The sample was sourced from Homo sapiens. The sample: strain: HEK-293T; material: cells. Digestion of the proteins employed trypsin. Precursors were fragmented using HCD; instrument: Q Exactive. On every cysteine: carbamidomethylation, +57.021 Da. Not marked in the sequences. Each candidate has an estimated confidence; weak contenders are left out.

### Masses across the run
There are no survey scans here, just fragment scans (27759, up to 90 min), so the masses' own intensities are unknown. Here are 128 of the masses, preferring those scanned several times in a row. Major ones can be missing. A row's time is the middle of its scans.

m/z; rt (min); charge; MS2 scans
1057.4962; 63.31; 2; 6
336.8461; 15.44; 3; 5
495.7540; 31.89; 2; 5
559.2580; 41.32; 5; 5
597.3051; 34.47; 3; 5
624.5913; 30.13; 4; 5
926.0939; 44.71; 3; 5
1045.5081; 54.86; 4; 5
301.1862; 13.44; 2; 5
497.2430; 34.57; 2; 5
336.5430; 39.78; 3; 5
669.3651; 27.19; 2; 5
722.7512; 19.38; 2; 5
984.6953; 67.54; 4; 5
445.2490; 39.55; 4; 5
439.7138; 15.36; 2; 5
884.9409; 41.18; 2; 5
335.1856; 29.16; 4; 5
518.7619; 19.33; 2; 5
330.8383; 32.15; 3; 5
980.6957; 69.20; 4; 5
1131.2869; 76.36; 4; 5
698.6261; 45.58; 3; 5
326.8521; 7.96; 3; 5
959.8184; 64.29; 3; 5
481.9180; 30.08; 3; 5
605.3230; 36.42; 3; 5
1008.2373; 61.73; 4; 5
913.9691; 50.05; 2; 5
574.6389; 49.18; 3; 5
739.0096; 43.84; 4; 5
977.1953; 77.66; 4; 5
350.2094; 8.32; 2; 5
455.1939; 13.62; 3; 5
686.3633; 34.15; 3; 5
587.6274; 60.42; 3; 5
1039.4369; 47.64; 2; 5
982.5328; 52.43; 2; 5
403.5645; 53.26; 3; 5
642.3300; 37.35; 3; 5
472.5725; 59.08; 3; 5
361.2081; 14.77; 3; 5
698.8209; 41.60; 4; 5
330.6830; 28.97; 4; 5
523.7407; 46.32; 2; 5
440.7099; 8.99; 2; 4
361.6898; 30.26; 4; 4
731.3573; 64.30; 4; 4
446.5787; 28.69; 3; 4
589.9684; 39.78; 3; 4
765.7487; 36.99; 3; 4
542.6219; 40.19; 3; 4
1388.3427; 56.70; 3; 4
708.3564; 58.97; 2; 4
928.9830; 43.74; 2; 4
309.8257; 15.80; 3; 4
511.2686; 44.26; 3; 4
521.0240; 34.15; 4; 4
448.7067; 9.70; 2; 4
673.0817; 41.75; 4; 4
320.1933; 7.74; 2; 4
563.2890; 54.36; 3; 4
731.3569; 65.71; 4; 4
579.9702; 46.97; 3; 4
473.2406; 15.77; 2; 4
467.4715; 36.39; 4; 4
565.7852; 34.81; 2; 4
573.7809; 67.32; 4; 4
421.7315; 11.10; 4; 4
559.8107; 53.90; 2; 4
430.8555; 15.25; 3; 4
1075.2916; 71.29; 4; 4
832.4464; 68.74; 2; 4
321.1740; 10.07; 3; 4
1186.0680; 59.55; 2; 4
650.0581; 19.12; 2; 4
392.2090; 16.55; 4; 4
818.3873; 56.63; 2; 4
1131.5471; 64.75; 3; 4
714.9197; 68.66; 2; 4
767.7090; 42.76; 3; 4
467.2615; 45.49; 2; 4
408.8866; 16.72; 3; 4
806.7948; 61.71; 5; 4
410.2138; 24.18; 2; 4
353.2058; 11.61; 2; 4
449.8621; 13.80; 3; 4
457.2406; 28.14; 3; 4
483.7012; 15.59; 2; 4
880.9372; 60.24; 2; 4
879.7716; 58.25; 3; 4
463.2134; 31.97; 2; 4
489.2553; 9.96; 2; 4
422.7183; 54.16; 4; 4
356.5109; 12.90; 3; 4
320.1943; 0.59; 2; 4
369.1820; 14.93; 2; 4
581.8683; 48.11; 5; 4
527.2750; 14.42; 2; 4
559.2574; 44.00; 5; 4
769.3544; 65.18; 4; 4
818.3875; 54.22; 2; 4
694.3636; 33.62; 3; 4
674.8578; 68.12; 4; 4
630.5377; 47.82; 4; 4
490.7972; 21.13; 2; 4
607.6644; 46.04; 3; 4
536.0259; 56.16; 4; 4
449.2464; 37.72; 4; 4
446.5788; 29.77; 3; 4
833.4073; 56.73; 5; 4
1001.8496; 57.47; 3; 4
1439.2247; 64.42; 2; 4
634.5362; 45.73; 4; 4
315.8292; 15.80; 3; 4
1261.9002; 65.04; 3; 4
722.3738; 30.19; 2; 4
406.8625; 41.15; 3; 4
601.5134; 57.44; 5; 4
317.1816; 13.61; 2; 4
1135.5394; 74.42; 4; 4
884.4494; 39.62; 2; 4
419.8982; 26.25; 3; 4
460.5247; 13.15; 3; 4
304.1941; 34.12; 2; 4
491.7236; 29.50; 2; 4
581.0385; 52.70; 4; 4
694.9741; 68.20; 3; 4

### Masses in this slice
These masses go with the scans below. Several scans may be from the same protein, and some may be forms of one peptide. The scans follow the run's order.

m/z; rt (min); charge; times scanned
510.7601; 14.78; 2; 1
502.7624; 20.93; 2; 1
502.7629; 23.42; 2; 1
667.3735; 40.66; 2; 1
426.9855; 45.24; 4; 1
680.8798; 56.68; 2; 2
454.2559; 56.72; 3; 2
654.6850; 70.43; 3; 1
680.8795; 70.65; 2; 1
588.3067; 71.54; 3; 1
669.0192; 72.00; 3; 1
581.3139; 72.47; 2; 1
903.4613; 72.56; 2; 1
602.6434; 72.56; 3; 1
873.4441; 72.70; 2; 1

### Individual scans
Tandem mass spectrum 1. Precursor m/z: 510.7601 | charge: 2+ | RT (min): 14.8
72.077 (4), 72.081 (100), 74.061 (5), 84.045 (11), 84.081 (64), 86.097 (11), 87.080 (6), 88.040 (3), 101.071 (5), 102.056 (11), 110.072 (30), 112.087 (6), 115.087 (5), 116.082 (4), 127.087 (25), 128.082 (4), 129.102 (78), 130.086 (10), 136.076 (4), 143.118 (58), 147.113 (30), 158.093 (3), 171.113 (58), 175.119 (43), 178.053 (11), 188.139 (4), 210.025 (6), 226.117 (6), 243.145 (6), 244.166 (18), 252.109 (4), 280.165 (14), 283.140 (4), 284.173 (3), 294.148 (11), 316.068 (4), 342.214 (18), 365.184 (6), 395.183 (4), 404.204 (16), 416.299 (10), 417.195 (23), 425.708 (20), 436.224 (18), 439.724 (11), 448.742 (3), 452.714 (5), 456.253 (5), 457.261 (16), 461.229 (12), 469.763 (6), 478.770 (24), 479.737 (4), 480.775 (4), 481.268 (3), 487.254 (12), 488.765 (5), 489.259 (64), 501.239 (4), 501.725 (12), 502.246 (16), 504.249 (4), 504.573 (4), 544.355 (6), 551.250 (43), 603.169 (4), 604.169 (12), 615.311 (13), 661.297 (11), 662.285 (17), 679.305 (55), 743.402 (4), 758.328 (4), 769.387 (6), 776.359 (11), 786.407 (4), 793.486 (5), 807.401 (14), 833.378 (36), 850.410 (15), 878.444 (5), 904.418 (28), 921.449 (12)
Fragment annotation:
y1 +K	147.113
y2 +M[+15.9949]	294.148
y3 +A	365.184
y4 +A	436.224
y5 +D	551.250
y6 +Q	679.305
y7 +K[+43.0058]	850.410
y7++	425.708
y8 +A	921.449
y8++	461.229
b2 +VA	171.113
b3 +K[+43.0058]	342.214
y1-H2O	129.102
y1-NH3	130.086
y5-CH4SO	487.254
y6-CH4SO	615.311
y6-H2O	661.297
y6-NH3	662.285
y7-CH4SO	786.407
y7-NH3	833.378
y7-NH3++	417.195
y8-NH3	904.418
y8-NH3++	452.714
a2	143.118
p-NH3++	502.246
internal-AK[+43.0058]	243.145
Imm-V	72.081
Imm-Q-NH3	84.045
Imm-K-NH3	84.081
Imm-D	88.040
Imm-Q	101.071
Ranking:
1) VAK[+43.0058]QDAAM[+15.9949]K (prob. 90%)

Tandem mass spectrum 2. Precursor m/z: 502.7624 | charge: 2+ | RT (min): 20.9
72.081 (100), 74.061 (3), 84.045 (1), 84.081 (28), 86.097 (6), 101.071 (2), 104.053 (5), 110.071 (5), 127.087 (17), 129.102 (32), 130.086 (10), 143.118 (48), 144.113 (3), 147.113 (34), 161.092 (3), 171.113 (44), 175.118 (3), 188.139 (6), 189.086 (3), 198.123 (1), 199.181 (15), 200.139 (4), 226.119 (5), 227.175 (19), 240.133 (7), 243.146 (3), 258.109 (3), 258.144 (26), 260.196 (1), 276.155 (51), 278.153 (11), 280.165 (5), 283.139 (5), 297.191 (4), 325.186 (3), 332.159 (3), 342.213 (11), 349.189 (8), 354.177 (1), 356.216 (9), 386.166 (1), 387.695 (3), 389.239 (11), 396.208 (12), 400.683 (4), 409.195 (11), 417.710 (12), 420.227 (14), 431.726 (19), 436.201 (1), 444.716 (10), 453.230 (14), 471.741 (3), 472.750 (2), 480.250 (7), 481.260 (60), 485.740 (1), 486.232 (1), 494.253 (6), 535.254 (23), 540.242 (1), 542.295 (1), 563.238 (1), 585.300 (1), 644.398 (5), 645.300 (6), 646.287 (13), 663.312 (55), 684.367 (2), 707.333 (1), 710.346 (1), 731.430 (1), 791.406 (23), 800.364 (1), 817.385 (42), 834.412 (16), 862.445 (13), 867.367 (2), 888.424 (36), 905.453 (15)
Compared with scan 1, the neutral mass is about 16.00 Da lighter. Recurring here: that scan's b2, b3 and y1. Moved by the same mass: scan 1's y2 to 278.153, y3 to 349.189, y4 to 420.227, y5 to 535.254, y6 to 663.312.
Fragment annotation:
y1 +K	147.113
y2 +M	278.153
y3 +A	349.189
y4 +A	420.227
y5 +D	535.254
y6 +Q	663.312
y6++	332.159
y7 +K[+43.0058]	834.412
y7++	417.710
y8 +A	905.453
y8++	453.230
b2 +VA	171.113
b3 +K[+43.0058]	342.213
b5 +QD	585.300
y1-H2O	129.102
y1-NH3	130.086
y6-H2O	645.300
y6-NH3	646.287
y7-NH3	817.385
y7-NH3++	409.195
y8-NH3	888.424
y8-NH3++	444.716
b3-NH3	325.186
b7-NH3	710.346
a2	143.118
p-NH3++	494.253
internal-AK[+43.0058]	243.146
internal-DAA	258.109
internal-QDAA	386.166
internal-AK[+43.0058]QD	486.232
Imm-V	72.081
Imm-Q-NH3	84.045
Imm-K-NH3	84.081
Imm-Q	101.071
Imm-M	104.053
Ranking:
1) VAK[+43.0058]QDAAMK (prob. 90%)

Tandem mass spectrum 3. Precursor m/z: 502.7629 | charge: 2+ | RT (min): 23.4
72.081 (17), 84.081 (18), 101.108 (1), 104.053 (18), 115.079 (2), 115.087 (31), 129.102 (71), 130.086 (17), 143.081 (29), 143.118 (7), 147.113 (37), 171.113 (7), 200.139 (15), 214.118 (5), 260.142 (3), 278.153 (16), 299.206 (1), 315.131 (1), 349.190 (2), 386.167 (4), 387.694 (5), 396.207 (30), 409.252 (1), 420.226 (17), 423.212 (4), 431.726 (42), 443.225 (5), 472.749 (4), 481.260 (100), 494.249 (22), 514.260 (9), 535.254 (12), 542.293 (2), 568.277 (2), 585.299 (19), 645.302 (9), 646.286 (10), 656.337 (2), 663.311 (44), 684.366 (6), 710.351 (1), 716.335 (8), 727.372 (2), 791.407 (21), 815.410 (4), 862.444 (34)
The same precursor as scan 2, but 2 min later. A modification may sit on another residue here, which would move the fragments between the two sites. Recurring here: scan 2's b5, y1, y2, y3, y4, y5 and y6.
Fragment annotation:
y1 +K	147.113
y2 +M	278.153
y3 +A	349.190
y4 +A	420.226
y5 +D	535.254
y6 +Q	663.311
y7 +K	791.407
y7++	396.207
y8 +A	862.444
y8++	431.726
b1 +[+43.0058]-V	143.081
b2 +A	214.118
b5 +KQD	585.299
b6 +A	656.337
b7 +A	727.372
y1-H2O	129.102
y1-NH3	130.086
y2-H2O	260.142
y6-H2O	645.302
y6-NH3	646.286
y7-NH3++	387.694
y8-NH3++	423.212
b5-NH3	568.277
b7-NH3	710.351
a1	115.087
p-NH3++	494.249
internal-AK	200.139
internal-QDA	315.131
internal-QDAA	386.167
internal-AKQD	443.225
Imm-V	72.081
Imm-K-NH3	84.081
Imm-K	101.108
Imm-M	104.053
Ranking:
1) [+43.0058]-VAKQDAAMK (prob. 90%)

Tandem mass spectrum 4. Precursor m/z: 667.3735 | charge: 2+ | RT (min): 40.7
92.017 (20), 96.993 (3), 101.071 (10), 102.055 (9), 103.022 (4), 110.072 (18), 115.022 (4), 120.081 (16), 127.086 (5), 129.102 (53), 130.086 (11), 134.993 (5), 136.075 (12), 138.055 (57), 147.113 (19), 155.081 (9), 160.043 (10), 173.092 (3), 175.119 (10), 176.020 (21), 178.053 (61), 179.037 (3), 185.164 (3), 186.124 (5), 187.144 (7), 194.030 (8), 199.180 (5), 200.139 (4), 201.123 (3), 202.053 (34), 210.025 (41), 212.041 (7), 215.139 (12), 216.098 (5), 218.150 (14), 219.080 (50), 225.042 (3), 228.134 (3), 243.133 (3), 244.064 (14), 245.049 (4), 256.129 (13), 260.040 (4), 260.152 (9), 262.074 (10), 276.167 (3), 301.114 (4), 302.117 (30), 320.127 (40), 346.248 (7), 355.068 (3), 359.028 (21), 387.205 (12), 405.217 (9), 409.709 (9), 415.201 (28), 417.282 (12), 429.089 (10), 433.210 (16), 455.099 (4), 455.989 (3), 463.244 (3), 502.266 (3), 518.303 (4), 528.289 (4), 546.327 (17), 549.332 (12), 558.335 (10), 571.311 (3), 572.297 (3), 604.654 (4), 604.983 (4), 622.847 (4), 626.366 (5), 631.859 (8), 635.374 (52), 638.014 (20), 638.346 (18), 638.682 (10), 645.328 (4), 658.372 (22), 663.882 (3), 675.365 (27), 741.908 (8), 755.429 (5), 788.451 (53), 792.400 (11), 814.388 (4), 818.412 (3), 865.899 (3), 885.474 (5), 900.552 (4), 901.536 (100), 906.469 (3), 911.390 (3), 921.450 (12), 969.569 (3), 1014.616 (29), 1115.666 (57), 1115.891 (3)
Fragment annotation:
y1 +K	147.113
y2 +A	218.150
y3 +K	346.248
y4 +A	417.282
y5 +E	546.327
y6 +E	675.365
y7 +L	788.451
y8 +L	901.536
y9 +I	1014.616
y10 +T	1115.666
y10++	558.335
y11++ +M[+15.9949]	631.859
b2 +AM[+15.9949]	219.080
b3 +T	320.127
b4 +I	433.210
y1-H2O	129.102
y1-NH3	130.086
y2-H2O	200.139
y2-NH3	201.123
y10-H2O++	549.332
y11-H2O++	622.847
b2-CH4SO	155.081
b3-CH4SO	256.129
b3-H2O	302.117
b4-H2O	415.201
b5-H2O	528.289
a4	405.217
p-CH4SO++	635.374
p-H2O++	658.372
internal-TI-CO	187.144
internal-TI	215.139
internal-LE	243.133
Imm-E	102.055
Ranking:
1) AM[+15.9949]TILLEEAKAK (prob. 99%)

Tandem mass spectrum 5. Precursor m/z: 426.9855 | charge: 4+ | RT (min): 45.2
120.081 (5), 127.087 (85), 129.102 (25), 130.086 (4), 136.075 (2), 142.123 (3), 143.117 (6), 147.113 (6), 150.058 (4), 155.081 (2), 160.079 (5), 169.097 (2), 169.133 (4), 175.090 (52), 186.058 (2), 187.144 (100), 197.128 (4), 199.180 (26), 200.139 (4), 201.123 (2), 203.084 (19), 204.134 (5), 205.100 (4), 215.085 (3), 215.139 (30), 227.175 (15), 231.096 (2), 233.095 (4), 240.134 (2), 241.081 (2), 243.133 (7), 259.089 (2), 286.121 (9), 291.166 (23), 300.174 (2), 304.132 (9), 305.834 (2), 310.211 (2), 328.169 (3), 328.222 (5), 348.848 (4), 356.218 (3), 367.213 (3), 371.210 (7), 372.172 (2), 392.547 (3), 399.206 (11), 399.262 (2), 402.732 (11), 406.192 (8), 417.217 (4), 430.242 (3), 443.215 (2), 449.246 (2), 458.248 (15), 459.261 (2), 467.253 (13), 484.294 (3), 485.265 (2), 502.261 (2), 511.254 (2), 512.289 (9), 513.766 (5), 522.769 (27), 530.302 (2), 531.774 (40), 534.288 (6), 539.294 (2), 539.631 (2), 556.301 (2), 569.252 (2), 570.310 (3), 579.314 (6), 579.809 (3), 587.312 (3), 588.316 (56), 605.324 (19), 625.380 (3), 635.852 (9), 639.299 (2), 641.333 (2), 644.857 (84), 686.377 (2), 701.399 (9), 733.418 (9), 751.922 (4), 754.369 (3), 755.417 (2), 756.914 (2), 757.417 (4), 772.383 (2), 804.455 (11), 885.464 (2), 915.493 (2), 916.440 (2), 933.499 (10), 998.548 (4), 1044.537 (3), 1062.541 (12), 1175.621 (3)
Fragment annotation:
y1 +K	147.113
y2 +G	204.134
y3 +S	291.166
y4 +D	406.192
y5 +K	534.288
y6 +A	605.324
y7 +K	733.418
y7++	367.213
y8 +A	804.455
y8++	402.732
y9 +E	933.499
y9++	467.253
y10 +E	1062.541
y10++	531.774
y11 +L	1175.621
y11++	588.316
y11+++	392.547
y12++ +L	644.857
y12+++	430.242
y13++ +I	701.399
y14++ +T	751.922
b2 +AM	203.084
b3 +T	304.132
b4 +I	417.217
b5 +L	530.302
y1-H2O	129.102
y1-NH3	130.086
y6-H2O	587.312
y9-H2O	915.493
y9-H2O++	458.248
y10-H2O	1044.537
y10-H2O++	522.769
y11-H2O++	579.314
y11-NH3++	579.809
y12-H2O++	635.852
b3-H2O	286.121
b4-H2O	399.206
b5-H2O	512.289
a2	175.090
internal-TI-CO	187.144
internal-TI-H2O	197.128
internal-IL-CO	199.180
internal-AK	200.139
internal-MT-CO	205.100
internal-MT-H2O	215.085
internal-TI	215.139
internal-IL	227.175
internal-MT	233.095
internal-LE	243.133
internal-TIL-H2O	310.211
internal-TIL	328.222
internal-LLE	356.218
internal-LEEA	443.215
internal-MTIL	459.261
Ranking:
1) AMTILLEEAKAKDSGK (prob. 99%)

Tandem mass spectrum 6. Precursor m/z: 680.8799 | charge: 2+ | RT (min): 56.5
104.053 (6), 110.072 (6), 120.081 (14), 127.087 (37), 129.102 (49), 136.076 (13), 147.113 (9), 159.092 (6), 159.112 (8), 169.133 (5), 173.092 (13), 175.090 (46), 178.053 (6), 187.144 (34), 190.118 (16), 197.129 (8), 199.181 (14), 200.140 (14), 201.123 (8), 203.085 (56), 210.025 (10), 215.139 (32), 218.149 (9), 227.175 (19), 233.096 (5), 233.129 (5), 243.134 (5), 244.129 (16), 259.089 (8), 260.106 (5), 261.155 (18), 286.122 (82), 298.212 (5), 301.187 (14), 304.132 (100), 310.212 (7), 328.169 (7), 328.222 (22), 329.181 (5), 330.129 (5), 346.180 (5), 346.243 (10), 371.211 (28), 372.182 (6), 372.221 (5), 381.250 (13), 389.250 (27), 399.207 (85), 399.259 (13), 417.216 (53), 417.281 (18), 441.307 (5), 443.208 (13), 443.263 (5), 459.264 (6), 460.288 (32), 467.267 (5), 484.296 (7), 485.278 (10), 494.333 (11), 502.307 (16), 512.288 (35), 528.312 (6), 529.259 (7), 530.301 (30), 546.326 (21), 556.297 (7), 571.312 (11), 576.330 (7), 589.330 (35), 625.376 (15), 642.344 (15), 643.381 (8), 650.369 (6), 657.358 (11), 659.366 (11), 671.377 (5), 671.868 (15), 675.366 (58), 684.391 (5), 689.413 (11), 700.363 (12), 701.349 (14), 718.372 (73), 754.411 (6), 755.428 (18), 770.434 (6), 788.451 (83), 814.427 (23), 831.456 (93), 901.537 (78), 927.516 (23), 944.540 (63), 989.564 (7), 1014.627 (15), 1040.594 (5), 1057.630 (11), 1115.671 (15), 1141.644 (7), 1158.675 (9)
Relative to scan 5, this peptide measures about 344.17 Da lighter. Recurring here: that scan's b2, b3, b4, b5 and y1. Moved by the same mass: that scan's y7 to 389.250 (y3 here), y8 to 460.288 (y4 here), y9 to 589.330 (y5 here), y10 to 718.372 (y6 here), y11 to 831.456 (y7 here).
Fragment annotation:
y1 +K	147.113
y2 +A	218.149
y3 +K[+43.0058]	389.250
y4 +A	460.288
y5 +E	589.330
y6 +E	718.372
y7 +L	831.456
y8 +L	944.540
y9 +I	1057.630
y10 +T	1158.675
b2 +AM	203.085
b3 +T	304.132
b4 +I	417.216
b5 +L	530.301
b6 +L	643.381
y1-H2O	129.102
y2-H2O	200.140
y2-NH3	201.123
y3-NH3	372.221
y4-NH3	443.263
y6-H2O	700.363
y6-NH3	701.349
y7-NH3	814.427
y8-NH3	927.516
y9-NH3	1040.594
y10-NH3	1141.644
b3-H2O	286.122
b4-H2O	399.207
b5-H2O	512.288
b6-H2O	625.376
b7-H2O	754.411
a2	175.090
a5	502.307
p-H2O++	671.868
internal-TI-CO	187.144
internal-TI-H2O	197.129
internal-IL-CO	199.181
internal-TI	215.139
internal-IL	227.175
internal-MT	233.096
internal-LE	243.134
internal-TIL-H2O	310.212
internal-MTI-H2O	328.169
internal-TIL	328.222
internal-EEA	330.129
internal-MTI	346.180
internal-TILL	441.307
internal-MTIL	459.264
Imm-M	104.053
Ranking:
1) AMTILLEEAK[+43.0058]AK (prob. 85%)
2) something unlisted (prob. 15%)

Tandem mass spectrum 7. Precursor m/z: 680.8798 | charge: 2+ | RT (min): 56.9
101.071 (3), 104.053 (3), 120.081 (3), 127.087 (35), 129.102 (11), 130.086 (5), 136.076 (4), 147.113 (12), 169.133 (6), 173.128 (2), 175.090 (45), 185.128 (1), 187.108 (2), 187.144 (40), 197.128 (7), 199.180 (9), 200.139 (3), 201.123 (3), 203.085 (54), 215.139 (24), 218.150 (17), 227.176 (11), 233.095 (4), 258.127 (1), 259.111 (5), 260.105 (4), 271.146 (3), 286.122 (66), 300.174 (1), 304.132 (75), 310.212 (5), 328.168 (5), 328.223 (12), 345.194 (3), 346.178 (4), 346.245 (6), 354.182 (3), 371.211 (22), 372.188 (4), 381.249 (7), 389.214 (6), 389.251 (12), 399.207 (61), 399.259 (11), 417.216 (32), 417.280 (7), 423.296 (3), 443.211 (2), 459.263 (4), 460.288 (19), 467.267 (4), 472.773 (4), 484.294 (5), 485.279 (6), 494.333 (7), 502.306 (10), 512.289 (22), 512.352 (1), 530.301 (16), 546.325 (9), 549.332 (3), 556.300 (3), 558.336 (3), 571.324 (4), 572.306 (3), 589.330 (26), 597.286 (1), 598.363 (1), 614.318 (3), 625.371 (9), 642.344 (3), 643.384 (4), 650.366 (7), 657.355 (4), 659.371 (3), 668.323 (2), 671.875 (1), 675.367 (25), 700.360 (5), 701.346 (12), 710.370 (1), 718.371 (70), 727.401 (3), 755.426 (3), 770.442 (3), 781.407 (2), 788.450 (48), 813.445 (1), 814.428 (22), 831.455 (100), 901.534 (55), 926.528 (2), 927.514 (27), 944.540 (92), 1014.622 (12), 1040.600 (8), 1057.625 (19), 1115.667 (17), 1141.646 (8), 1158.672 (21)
The same precursor as scan 6 and at about the same time. Shared peaks include that scan's y3, y4, y5, y6, y7, y8, y9 and y10.
Fragment annotation:
y1 +K	147.113
y2 +A	218.150
y3 +K[+43.0058]	389.251
y4 +A	460.288
y5 +E	589.330
y6 +E	718.371
y7 +L	831.455
y8 +L	944.540
y8++	472.773
y9 +I	1057.625
y10 +T	1158.672
b2 +AM	203.085
b3 +T	304.132
b4 +I	417.216
b5 +L	530.301
b6 +L	643.384
b10++	572.306
y1-H2O	129.102
y1-NH3	130.086
y2-H2O	200.139
y2-NH3	201.123
y5-H2O	571.324
y6-H2O	700.360
y6-NH3	701.346
y7-H2O	813.445
y7-NH3	814.428
y8-H2O	926.528
y8-NH3	927.514
y9-NH3	1040.600
y10-NH3	1141.646
b3-H2O	286.122
b4-H2O	399.207
b5-H2O	512.289
b6-H2O	625.371
a2	175.090
a5	502.306
p-H2O++	671.875
internal-TI-CO	187.144
internal-TI-H2O	197.128
internal-IL-CO	199.180
internal-TI	215.139
internal-IL	227.176
internal-MT	233.095
internal-TIL-H2O	310.212
internal-MTI-H2O	328.168
internal-TIL	328.223
internal-MTI	346.178
internal-EAK[+43.0058]	372.188
internal-LEEA	443.211
internal-MTIL	459.263
Imm-M	104.053
Ranking:
1) AMTILLEEAK[+43.0058]AK (prob. 90%)

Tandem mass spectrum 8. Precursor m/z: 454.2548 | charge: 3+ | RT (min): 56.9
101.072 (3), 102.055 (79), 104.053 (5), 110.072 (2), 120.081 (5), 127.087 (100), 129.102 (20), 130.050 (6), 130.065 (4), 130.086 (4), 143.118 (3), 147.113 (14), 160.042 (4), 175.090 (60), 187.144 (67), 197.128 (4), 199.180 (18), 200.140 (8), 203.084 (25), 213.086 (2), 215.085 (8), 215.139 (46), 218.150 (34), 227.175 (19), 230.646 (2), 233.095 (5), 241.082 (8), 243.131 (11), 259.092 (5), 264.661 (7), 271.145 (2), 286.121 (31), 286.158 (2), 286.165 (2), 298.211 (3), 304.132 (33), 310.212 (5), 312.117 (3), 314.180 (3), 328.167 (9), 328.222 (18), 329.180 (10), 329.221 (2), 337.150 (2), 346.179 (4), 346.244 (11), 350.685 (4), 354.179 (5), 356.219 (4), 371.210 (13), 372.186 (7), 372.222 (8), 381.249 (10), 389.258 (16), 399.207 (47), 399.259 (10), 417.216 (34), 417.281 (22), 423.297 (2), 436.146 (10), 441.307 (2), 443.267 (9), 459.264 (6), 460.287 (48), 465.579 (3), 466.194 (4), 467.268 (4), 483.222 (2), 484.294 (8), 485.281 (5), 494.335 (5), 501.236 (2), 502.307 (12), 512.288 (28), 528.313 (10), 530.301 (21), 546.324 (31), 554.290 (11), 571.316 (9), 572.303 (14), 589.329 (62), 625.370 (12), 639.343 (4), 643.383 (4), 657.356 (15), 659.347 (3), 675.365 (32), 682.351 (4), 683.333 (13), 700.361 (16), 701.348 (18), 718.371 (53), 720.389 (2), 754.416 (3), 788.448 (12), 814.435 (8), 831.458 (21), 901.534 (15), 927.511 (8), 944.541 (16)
The same neutral mass as scan 7, at another charge and at about the same time. Recurring here: that scan's b10++, y1, y2, y4, y5, y6, y7 and y8.
Fragment annotation:
y1 +K	147.113
y2 +A	218.150
y4 +AK[+43.0058]	460.287
y4++	230.646
y5 +E	589.329
y6 +E	718.371
y7 +L	831.458
y8 +L	944.541
b2 +AM	203.084
b3 +T	304.132
b4 +I	417.216
b5 +L	530.301
b6 +L	643.383
b10++	572.303
y1-H2O	129.102
y1-NH3	130.086
y2-H2O	200.140
y3-NH3	372.222
y5-H2O	571.316
y5-H2O++	286.165
y6-H2O	700.361
y6-NH3	701.348
y6-H2O++	350.685
y7-NH3	814.435
y8-NH3	927.511
b3-H2O	286.121
b4-H2O	399.207
b5-H2O	512.288
b6-H2O	625.370
b7-H2O	754.416
a2	175.090
a5	502.307
internal-TI-CO	187.144
internal-TI-H2O	197.128
internal-IL-CO	199.180
internal-MT-H2O	215.085
internal-TI	215.139
internal-IL	227.175
internal-MT	233.095
internal-EE-H2O	241.082
internal-EE	259.092
internal-TIL-H2O	310.212
internal-AK[+43.0058]A	314.180
internal-MTI-H2O	328.167
internal-TIL	328.222
internal-MTI	346.179
internal-EAK[+43.0058]-H2O	354.179
internal-LLE	356.219
internal-EAK[+43.0058]	372.186
internal-TILL	441.307
internal-MTIL	459.264
Imm-E	102.055
Imm-M	104.053
Ranking:
1) AMTILLEEAK[+43.0058]AK (prob. 90%)

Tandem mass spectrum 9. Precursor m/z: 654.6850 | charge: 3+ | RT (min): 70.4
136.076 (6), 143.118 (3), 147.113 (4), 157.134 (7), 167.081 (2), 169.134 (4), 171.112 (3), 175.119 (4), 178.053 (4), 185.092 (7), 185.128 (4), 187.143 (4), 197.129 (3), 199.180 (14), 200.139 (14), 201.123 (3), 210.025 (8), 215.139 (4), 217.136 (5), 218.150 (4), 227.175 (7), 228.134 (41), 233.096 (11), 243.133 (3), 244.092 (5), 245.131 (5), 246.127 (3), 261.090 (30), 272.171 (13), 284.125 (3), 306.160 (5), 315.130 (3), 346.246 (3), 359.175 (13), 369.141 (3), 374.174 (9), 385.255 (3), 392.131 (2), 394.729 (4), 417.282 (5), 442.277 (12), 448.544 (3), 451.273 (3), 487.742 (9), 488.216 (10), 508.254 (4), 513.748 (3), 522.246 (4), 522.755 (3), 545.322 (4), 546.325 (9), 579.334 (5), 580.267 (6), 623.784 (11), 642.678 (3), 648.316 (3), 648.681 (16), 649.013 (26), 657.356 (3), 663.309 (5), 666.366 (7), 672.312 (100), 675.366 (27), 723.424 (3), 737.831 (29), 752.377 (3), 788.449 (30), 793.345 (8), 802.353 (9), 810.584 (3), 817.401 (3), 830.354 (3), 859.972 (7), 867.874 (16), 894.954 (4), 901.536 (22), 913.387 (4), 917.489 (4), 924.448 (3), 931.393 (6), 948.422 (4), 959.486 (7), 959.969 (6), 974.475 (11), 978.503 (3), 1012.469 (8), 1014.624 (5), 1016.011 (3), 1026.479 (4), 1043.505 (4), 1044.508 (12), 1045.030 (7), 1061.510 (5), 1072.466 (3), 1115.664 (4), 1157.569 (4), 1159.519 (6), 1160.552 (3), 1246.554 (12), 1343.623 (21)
Relative to scan 4, the neutral mass is about 628.30 Da heavier. The peaks in common include scan 4's y3, y4, y5, y6, y7, y8, y9 and y10. Moved by the same mass: scan 4's b3 to 948.422 (b9 here), b4 to 1061.510 (b10 here).
Fragment annotation:
y1 +K	147.113
y2 +A	218.150
y3 +K	346.246
y4 +A	417.282
y5 +E	546.325
y6 +E	675.366
y7 +L	788.449
y7++	394.729
y8 +L	901.536
y8++	451.273
y9 +I	1014.624
y10 +T	1115.664
y13++ +KAM	723.424
y16++ +AAM	859.972
y17++ +D	917.489
b2 +QD	244.092
b3 +A	315.130
b9	948.422
b10 +I	1061.510
y2-H2O	200.139
y2-NH3	201.123
y6-H2O	657.356
b4-NH3	369.141
b8-NH3	830.354
b9-NH3	931.393
b10-H2O	1043.505
b11-NH3	1157.569
p-H2O+++	648.681
p-NH3+++	649.013
Ranking:
1) QDAAMKAMTILLEEAKAK (prob. 99%)

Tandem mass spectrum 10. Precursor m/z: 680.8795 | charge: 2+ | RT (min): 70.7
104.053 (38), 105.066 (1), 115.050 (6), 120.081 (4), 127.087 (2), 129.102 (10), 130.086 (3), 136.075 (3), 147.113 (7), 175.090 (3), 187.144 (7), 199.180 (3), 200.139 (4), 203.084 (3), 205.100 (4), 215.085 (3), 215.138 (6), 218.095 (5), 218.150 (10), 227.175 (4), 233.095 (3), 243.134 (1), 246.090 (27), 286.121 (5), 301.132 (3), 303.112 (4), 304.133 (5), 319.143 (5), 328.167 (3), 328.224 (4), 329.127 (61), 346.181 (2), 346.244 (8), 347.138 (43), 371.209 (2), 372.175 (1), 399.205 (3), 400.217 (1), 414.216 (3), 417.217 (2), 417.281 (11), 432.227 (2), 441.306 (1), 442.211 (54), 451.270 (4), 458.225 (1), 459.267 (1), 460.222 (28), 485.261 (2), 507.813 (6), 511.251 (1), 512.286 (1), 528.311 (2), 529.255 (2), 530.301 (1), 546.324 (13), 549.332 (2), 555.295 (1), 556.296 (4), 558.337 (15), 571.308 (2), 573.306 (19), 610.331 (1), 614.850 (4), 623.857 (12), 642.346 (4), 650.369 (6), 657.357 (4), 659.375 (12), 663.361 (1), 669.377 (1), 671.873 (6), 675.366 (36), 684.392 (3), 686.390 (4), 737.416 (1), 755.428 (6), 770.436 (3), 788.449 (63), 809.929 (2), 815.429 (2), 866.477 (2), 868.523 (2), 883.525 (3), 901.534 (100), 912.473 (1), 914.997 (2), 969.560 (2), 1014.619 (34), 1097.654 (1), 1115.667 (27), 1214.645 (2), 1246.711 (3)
Compared with scan 4, the neutral mass is about 27.01 Da heavier. Recurring here: that scan's y4, y5, y6, y7, y8, y9, y10 and y10++. Moved by the same mass: that scan's b2 to 246.090, b3 to 347.138, b4 to 460.222.
Fragment annotation:
y1 +K	147.113
y2 +A	218.150
y3 +K	346.244
y4 +A	417.281
y5 +E	546.324
y6 +E	675.366
y7 +L	788.449
y8 +L	901.534
y8++	451.270
y9 +I	1014.619
y9++	507.813
y10 +T	1115.667
y10++	558.337
y11 +M	1246.711
y11++	623.857
b1 +[+43.0058]-A	115.050
b2 +M	246.090
b3 +T	347.138
b4 +I	460.222
b5 +L	573.306
b6 +L	686.390
b7 +E	815.429
b11	1214.645
y1-H2O	129.102
y1-NH3	130.086
y2-H2O	200.139
y5-H2O	528.311
y6-H2O	657.357
y7-H2O	770.436
y8-H2O	883.525
y10-H2O	1097.654
y10-H2O++	549.332
y11-H2O++	614.850
b3-H2O	329.127
b4-H2O	442.211
b5-H2O	555.295
a2	218.095
a3	319.143
a4	432.227
p-H2O++	671.873
internal-TI-CO	187.144
internal-IL-CO	199.180
internal-MT-CO	205.100
internal-MT-H2O	215.085
internal-TI	215.138
internal-IL	227.175
internal-MT	233.095
internal-LE	243.134
internal-MTI-H2O	328.167
internal-TIL	328.224
internal-MTI	346.181
internal-LEE	372.175
internal-EAKA	400.217
internal-TILL	441.306
internal-EEAK	458.225
internal-MTIL	459.267
internal-LLEE	485.261
Imm-M	104.053
Ranking:
1) [+43.0058]-AMTILLEEAKAK (prob. 90%)

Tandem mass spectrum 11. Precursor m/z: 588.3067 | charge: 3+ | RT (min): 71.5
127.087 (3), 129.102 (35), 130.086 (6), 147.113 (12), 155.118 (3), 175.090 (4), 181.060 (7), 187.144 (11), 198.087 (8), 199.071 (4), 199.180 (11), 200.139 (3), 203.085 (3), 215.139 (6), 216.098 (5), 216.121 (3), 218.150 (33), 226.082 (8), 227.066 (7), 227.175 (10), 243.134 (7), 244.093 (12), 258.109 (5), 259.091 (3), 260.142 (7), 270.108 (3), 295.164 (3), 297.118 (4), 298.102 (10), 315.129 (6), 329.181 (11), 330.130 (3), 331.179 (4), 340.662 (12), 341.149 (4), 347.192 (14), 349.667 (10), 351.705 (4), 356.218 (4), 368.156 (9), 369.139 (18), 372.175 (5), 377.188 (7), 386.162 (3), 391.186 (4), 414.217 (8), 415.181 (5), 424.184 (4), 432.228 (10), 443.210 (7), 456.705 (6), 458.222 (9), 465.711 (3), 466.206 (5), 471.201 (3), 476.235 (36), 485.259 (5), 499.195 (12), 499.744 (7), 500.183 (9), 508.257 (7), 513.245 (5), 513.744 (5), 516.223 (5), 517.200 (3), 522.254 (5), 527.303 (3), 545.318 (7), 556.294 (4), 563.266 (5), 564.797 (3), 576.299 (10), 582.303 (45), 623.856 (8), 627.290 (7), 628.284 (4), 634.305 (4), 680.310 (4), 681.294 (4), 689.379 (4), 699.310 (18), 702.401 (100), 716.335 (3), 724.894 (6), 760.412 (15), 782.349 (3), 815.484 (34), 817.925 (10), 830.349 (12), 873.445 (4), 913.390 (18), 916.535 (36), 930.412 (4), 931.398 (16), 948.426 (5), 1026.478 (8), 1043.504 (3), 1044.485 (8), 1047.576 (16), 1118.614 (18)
Relative to scan 9, this peptide measures about 199.13 Da lighter. Recurring here: scan 9's b2, b3, b9, y1 and y2. Moved by the same mass, divided by the ion's charge: scan 9's y5 to 347.192 (y3 here), y6 to 476.235 (y4 here), y7++ to 295.164 (y5++ here), y8 to 702.401 (y6 here), y8++ to 351.705 (y6++ here).
Fragment annotation:
y1 +K	147.113
y2 +A	218.150
y3 +E	347.192
y4 +E	476.235
y5++ +L	295.164
y6 +L	702.401
y6++	351.705
y7 +I	815.484
y8 +T	916.535
y9 +M	1047.576
y10 +A	1118.614
y11++ +K	623.856
y12++ +M	689.379
y13++ +A	724.894
y14++ +A	760.412
y15++ +D	817.925
b2 +QD	244.093
b3 +A	315.129
b7	716.335
b9 +MT	948.426
y1-H2O	129.102
y1-NH3	130.086
y2-H2O	200.139
y3-H2O	329.181
y4-H2O	458.222
b2-H2O	226.082
b2-NH3	227.066
b3-H2O	297.118
b3-NH3	298.102
b4-H2O	368.156
b4-NH3	369.139
b5-H2O	499.195
b5-NH3	500.183
b6-H2O	627.290
b7-NH3	699.310
b7-H2O++	349.667
b8-NH3	830.349
b9-H2O	930.412
b9-NH3	931.398
b9-H2O++	465.711
b9-NH3++	466.206
b10-H2O	1043.504
b10-NH3	1044.485
b10-H2O++	522.254
a2	216.098
p-H2O+++	582.303
internal-AM-CO	175.090
internal-TI-CO	187.144
internal-IL-CO	199.180
internal-AM	203.085
internal-TI	215.139
internal-IL	227.175
internal-LE	243.134
internal-DAA	258.109
internal-EE	259.091
internal-MK	260.142
internal-EEA	330.130
internal-AMK	331.179
internal-LLE	356.218
internal-LEE	372.175
internal-KAMT	432.228
internal-LEEA	443.210
internal-LLEE	485.259
Ranking:
1) QDAAMKAMTILLEEAK (prob. 99%)

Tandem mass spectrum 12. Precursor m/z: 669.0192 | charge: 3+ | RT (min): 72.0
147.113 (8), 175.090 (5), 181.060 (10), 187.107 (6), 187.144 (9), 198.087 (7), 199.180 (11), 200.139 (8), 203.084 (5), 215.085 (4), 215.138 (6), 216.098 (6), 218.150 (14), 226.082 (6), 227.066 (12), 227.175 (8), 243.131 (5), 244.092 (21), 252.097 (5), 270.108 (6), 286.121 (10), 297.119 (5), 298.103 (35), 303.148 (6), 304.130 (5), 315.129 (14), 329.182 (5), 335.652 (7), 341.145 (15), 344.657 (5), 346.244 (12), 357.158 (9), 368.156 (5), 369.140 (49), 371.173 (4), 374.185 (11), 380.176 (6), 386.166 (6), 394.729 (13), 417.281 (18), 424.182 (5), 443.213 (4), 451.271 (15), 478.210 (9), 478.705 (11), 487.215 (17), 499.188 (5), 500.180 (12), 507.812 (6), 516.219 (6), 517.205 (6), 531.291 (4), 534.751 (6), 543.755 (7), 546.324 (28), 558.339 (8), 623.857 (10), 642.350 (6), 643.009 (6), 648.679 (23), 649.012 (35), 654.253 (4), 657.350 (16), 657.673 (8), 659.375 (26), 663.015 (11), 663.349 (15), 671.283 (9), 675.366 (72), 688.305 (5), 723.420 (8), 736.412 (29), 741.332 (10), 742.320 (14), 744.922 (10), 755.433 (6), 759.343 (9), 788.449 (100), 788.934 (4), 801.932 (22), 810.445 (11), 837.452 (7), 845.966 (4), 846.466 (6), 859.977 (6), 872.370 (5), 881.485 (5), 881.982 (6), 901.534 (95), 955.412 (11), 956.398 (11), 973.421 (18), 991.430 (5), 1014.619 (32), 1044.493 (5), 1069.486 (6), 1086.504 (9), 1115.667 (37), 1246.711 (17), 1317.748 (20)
Against scan 9, the neutral mass is about 43.00 Da heavier. Shared peaks include scan 9's y5, y6, y7, y7++, y8, y8++, y9 and y10. Moved by the same mass, divided by the ion's charge: scan 9's b9 to 991.430, y13++ to 744.922, y16++ to 881.485.
Fragment annotation:
y1 +K	147.113
y2 +A	218.150
y3 +K	346.244
y4 +A	417.281
y5 +E	546.324
y6 +E	675.366
y7 +L	788.449
y7++	394.729
y8 +L	901.534
y8++	451.271
y9 +I	1014.619
y9++	507.812
y10 +T	1115.667
y10++	558.339
y11 +M	1246.711
y11++	623.857
y12 +A	1317.748
y12++	659.375
y13++ +K[+43.0058]	744.922
y14++ +M	810.445
y15++ +A	845.966
y16++ +A	881.485
b2 +QD	244.092
b3 +A	315.129
b4 +A	386.166
b5 +M	517.205
b6 +K[+43.0058]	688.305
b6++	344.657
b7 +A	759.343
b7++	380.176
b9 +MT	991.430
y2-H2O	200.139
y6-H2O	657.350
y6-H2O++	329.182
y13-NH3++	736.412
y14-NH3++	801.932
y15-NH3++	837.452
b2-H2O	226.082
b2-NH3	227.066
b3-H2O	297.119
b3-NH3	298.103
b4-H2O	368.156
b4-NH3	369.140
b5-NH3	500.180
b6-NH3	671.283
b6-H2O++	335.652
b7-H2O	741.332
b7-NH3	742.320
b7-H2O++	371.173
b8-H2O	872.370
b9-H2O	973.421
b9-H2O++	487.215
b10-H2O	1086.504
b10-H2O++	543.755
a2	216.098
p-H2O+++	663.015
p-NH3+++	663.349
internal-AM-CO	175.090
internal-TI-CO	187.144
internal-IL-CO	199.180
internal-AM	203.084
internal-TI	215.138
internal-IL	227.175
internal-AMT-H2O	286.121
internal-MK[+43.0058]	303.148
internal-AMT	304.130
internal-AMK[+43.0058]	374.185
internal-LEEA	443.213
y15++ 13C	846.466
y16++ 13C	881.982
Ranking:
1) QDAAMK[+43.0058]AMTILLEEAKAK (prob. 90%)

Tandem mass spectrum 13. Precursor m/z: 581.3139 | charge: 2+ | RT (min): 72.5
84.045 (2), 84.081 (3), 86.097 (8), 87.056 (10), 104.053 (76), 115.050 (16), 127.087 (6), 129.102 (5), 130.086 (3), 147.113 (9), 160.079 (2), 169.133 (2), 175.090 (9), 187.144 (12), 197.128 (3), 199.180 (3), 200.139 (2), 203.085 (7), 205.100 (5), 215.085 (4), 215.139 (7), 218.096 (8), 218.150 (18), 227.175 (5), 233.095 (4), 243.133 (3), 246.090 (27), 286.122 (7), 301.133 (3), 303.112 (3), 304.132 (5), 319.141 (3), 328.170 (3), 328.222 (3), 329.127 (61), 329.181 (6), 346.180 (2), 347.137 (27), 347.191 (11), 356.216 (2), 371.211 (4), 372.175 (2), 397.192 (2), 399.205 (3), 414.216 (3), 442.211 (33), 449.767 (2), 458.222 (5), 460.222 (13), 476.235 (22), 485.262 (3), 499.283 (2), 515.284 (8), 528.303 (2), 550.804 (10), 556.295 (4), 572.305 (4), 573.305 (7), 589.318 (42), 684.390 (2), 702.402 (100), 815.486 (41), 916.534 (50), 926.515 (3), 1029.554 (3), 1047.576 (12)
Against scan 10, the neutral mass is about 199.13 Da lighter. Shared peaks include that scan's b1, b2, b3, b4, b5, y1 and y2. Shifted by that mass: that scan's y5 to 347.191 (y3 here), y6 to 476.235 (y4 here), y7 to 589.318 (y5 here), y8 to 702.402 (y6 here), y9 to 815.486 (y7 here).
Fragment annotation:
y1 +K	147.113
y2 +A	218.150
y3 +E	347.191
y4 +E	476.235
y5 +L	589.318
y6 +L	702.402
y7 +I	815.486
y8 +T	916.534
y9 +M	1047.576
b1 +[+43.0058]-A	115.050
b2 +M	246.090
b3 +T	347.137
b4 +I	460.222
b5 +L	573.305
y1-H2O	129.102
y1-NH3	130.086
y2-H2O	200.139
y3-H2O	329.181
y4-H2O	458.222
y6-H2O	684.390
y8-H2O++	449.767
y9-H2O	1029.554
y9-H2O++	515.284
b3-H2O	329.127
b4-H2O	442.211
a1	87.056
a2	218.096
a3	319.141
p-H2O++	572.305
internal-TI-CO	187.144
internal-TI-H2O	197.128
internal-IL-CO	199.180
internal-MT-CO	205.100
internal-MT-H2O	215.085
internal-TI	215.139
internal-IL	227.175
internal-MT	233.095
internal-LE	243.133
internal-MTI-H2O	328.170
internal-TIL	328.222
internal-MTI	346.180
internal-LLE	356.216
internal-LEE	372.175
internal-LLEE	485.262
Imm-E-H2O	84.045
Imm-K-NH3	84.081
Imm-L/I	86.097
Imm-M	104.053
Ranking:
1) [+43.0058]-AMTILLEEAK (prob. 90%)

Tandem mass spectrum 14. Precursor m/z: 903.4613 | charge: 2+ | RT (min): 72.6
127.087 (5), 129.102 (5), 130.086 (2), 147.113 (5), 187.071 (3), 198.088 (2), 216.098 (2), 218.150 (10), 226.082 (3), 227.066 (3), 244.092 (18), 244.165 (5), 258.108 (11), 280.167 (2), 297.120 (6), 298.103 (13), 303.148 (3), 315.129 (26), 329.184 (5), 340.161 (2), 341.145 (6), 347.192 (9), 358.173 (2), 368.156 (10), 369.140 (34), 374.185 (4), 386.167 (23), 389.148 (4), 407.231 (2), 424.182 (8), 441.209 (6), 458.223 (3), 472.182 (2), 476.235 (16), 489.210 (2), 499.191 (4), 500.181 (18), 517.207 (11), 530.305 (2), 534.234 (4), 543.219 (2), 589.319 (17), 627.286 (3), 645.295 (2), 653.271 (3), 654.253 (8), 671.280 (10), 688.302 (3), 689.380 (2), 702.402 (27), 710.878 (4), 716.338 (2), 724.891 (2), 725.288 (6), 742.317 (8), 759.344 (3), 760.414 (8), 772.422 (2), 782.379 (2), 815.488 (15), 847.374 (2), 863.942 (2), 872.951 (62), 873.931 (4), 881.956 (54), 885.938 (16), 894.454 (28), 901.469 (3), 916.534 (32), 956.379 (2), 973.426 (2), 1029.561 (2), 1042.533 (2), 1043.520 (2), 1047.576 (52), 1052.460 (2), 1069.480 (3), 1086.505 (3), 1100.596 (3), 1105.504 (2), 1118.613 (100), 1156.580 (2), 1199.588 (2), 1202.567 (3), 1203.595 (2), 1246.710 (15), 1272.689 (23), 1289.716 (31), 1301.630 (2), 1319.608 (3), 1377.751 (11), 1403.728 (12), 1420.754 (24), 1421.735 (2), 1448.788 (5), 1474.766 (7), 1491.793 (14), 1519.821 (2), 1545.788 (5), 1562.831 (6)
Relative to scan 11, the neutral mass is about 43.01 Da heavier. Recurring here: that scan's y2, y3, y4, y6, y7, y8, y9 and y10. Moved by the same mass, divided by the ion's charge: that scan's b7 to 759.344, y12++ to 710.878.
Fragment annotation:
y1 +K	147.113
y2 +A	218.150
y3 +E	347.192
y4 +E	476.235
y5 +L	589.319
y6 +L	702.402
y7 +I	815.488
y8 +T	916.534
y9 +M	1047.576
y10 +A	1118.613
y11 +K[+43.0058]	1289.716
y12 +M	1420.754
y12++	710.878
y13 +A	1491.793
y14 +A	1562.831
b2 +QD	244.092
b3 +A	315.129
b4 +A	386.167
b5 +M	517.207
b6 +K[+43.0058]	688.302
b7 +A	759.344
y1-H2O	129.102
y1-NH3	130.086
y3-H2O	329.184
y4-H2O	458.223
y9-H2O	1029.561
y10-H2O	1100.596
y11-NH3	1272.689
y12-NH3	1403.728
y13-NH3	1474.766
y14-NH3	1545.788
b2-H2O	226.082
b2-NH3	227.066
b3-H2O	297.120
b3-NH3	298.103
b4-H2O	368.156
b4-NH3	369.140
b5-NH3	500.181
b6-NH3	671.280
b7-NH3	742.317
b9-H2O	973.426
b10-H2O	1086.505
b11-H2O	1199.588
a2	216.098
a4	358.173
a5	489.210
p-H2O++	894.454
internal-DA	187.071
internal-DAA	258.108
internal-MK[+43.0058]	303.148
internal-AMK[+43.0058]	374.185
internal-DAAM	389.148
Ranking:
1) QDAAMK[+43.0058]AMTILLEEAK (prob. 90%)

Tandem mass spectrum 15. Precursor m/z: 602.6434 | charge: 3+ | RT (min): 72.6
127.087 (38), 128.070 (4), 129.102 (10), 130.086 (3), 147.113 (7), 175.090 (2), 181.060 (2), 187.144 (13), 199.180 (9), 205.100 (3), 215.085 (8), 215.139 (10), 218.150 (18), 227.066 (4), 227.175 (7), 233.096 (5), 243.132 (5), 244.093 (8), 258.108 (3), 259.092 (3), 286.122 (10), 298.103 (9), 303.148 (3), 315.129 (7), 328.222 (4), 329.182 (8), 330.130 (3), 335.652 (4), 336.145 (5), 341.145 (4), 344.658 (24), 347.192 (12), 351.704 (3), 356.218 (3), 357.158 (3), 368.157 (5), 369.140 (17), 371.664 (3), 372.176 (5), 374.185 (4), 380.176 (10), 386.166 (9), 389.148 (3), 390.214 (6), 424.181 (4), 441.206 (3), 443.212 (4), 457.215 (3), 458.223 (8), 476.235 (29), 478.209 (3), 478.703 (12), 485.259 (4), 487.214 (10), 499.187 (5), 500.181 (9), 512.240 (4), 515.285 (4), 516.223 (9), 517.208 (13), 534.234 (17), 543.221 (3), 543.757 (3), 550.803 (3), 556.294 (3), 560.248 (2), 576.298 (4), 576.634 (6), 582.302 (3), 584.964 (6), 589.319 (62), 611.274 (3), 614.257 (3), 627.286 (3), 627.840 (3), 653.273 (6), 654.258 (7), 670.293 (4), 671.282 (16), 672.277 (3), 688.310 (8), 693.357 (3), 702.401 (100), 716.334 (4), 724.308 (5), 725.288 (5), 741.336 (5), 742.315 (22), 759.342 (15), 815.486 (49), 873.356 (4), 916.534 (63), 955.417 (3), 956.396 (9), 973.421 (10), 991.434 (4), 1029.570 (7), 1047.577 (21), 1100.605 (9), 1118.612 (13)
Same neutral mass as scan 14, at another charge and at about the same time. Recurring here: scan 14's y3, y4, y5, y6, y7, y8, y9 and y10.
Fragment annotation:
y1 +K	147.113
y2 +A	218.150
y3 +E	347.192
y4 +E	476.235
y5 +L	589.319
y6 +L	702.401
y6++	351.704
y7 +I	815.486
y8 +T	916.534
y9 +M	1047.577
y10 +A	1118.612
b2 +QD	244.093
b3 +A	315.129
b4 +A	386.166
b5 +M	517.208
b6 +K[+43.0058]	688.310
b6++	344.658
b7 +A	759.342
b7++	380.176
b9 +MT	991.434
y1-H2O	129.102
y1-NH3	130.086
y3-H2O	329.182
y4-H2O	458.223
y9-H2O	1029.570
y9-H2O++	515.285
y10-H2O	1100.605
y10-H2O++	550.803
b2-NH3	227.066
b3-NH3	298.103
b4-H2O	368.157
b4-NH3	369.140
b5-NH3	500.181
b6-H2O	670.293
b6-NH3	671.282
b6-H2O++	335.652
b6-NH3++	336.145
b7-H2O	741.336
b7-NH3	742.315
b7-NH3++	371.664
b8-NH3	873.356
b9-H2O	973.421
b9-H2O++	487.214
b10-H2O++	543.757
internal-TI-CO	187.144
internal-IL-CO	199.180
internal-MT-CO	205.100
internal-MT-H2O	215.085
internal-TI	215.139
internal-IL	227.175
internal-MT	233.096
internal-LE	243.132
internal-DAA	258.108
internal-EE	259.092
internal-MK[+43.0058]	303.148
internal-TIL	328.222
internal-EEA	330.130
internal-LLE	356.218
internal-LEE	372.176
internal-AMK[+43.0058]	374.185
internal-DAAM	389.148
internal-LEEA	443.212
internal-LLEE	485.259
Ranking:
1) QDAAMK[+43.0058]AMTILLEEAK (prob. 90%)

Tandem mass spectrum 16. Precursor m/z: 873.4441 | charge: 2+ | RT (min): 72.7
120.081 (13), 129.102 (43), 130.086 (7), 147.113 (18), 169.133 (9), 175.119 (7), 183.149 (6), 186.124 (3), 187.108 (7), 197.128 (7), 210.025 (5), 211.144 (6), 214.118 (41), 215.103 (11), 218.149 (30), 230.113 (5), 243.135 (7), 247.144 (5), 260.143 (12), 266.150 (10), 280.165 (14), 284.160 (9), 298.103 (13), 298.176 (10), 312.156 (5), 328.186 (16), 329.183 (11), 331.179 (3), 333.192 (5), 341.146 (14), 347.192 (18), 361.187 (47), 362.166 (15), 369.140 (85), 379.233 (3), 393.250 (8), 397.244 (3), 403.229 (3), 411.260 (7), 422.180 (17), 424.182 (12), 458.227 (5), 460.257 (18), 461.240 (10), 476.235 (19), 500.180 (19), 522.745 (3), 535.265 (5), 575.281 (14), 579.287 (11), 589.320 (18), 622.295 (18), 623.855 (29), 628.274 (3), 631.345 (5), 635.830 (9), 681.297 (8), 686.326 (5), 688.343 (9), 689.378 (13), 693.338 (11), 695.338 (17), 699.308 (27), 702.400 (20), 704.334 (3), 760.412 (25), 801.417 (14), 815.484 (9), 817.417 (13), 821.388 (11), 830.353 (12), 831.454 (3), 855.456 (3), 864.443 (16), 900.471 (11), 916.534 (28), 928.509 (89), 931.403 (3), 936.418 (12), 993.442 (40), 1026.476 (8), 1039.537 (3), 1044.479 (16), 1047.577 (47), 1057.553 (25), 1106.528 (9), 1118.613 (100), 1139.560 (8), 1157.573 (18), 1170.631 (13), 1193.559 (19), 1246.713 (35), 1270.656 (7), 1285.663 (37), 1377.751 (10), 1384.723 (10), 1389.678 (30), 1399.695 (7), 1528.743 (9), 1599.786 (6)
Relative to scan 11, the neutral mass is about 17.02 Da lighter. Recurring here: that scan's y6, y7, y8, y9, y10, y11++, y12++ and y14++. Moved by the same mass: that scan's b3 to 298.103, b7 to 699.308, b9 to 931.403.
Fragment annotation:
y1 +K	147.113
y2 +A	218.149
y3 +E	347.192
y4 +E	476.235
y5 +L	589.320
y6 +L	702.400
y7 +I	815.484
y8 +T	916.534
y9 +M	1047.577
y10 +A	1118.613
y11 +K	1246.713
y11++	623.855
y12 +M	1377.751
y12++	689.378
y14++ +AA	760.412
b3 +[-17.0265]-QDA	298.103
b4 +A	369.140
b5 +M	500.180
b6 +K	628.274
b7 +A	699.308
b8 +M	830.353
b9 +T	931.403
b10 +I	1044.479
b10++	522.745
b11 +L	1157.573
b11++	579.287
b12 +L	1270.656
b12++	635.830
b13 +E	1399.695
b14 +E	1528.743
b15 +A	1599.786
y1-H2O	129.102
y1-NH3	130.086
y3-H2O	329.183
y4-H2O	458.227
b7-H2O	681.297
b10-H2O	1026.476
b11-H2O	1139.560
a4	341.146
p-H2O++	864.443
internal-LE	243.135
internal-MK	260.143
internal-AMK	331.179
Ranking:
1) [-17.0265]-QDAAMKAMTILLEEAK (prob. 99%)

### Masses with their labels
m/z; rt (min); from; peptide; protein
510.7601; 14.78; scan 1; VAK[+43.0058]QDAAM[+15.9949]K; ADAR
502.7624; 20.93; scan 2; VAK[+43.0058]QDAAMK; ADAR
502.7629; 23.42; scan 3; [+43.0058]-VAKQDAAMK; ADAR
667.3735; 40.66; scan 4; AM[+15.9949]TILLEEAKAK; ADAR
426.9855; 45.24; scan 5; AMTILLEEAKAKDSGK; ADAR
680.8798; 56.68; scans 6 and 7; AMTILLEEAK[+43.0058]AK; ADAR
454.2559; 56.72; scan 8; AMTILLEEAK[+43.0058]AK; ADAR
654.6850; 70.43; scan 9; QDAAMKAMTILLEEAKAK; ADAR
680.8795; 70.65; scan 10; [+43.0058]-AMTILLEEAKAK; ADAR
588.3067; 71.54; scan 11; QDAAMKAMTILLEEAK; ADAR
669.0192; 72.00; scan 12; QDAAMK[+43.0058]AMTILLEEAKAK; ADAR
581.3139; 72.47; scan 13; [+43.0058]-AMTILLEEAK; ADAR
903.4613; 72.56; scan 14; QDAAMK[+43.0058]AMTILLEEAK; ADAR
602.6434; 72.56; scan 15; QDAAMK[+43.0058]AMTILLEEAK; ADAR
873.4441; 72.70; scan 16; [-17.0265]-QDAAMKAMTILLEEAK; ADAR

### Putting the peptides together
- Scans 1, 2, 3, 4, 5, 6, 7, 8, 9, 10, 11, 12, 13, 14, 15 and 16: 6 peptides of Double-stranded RNA-specific adenosine deaminase (ADAR, P55265). These scans cover residues 556-580 of its 1226 residues.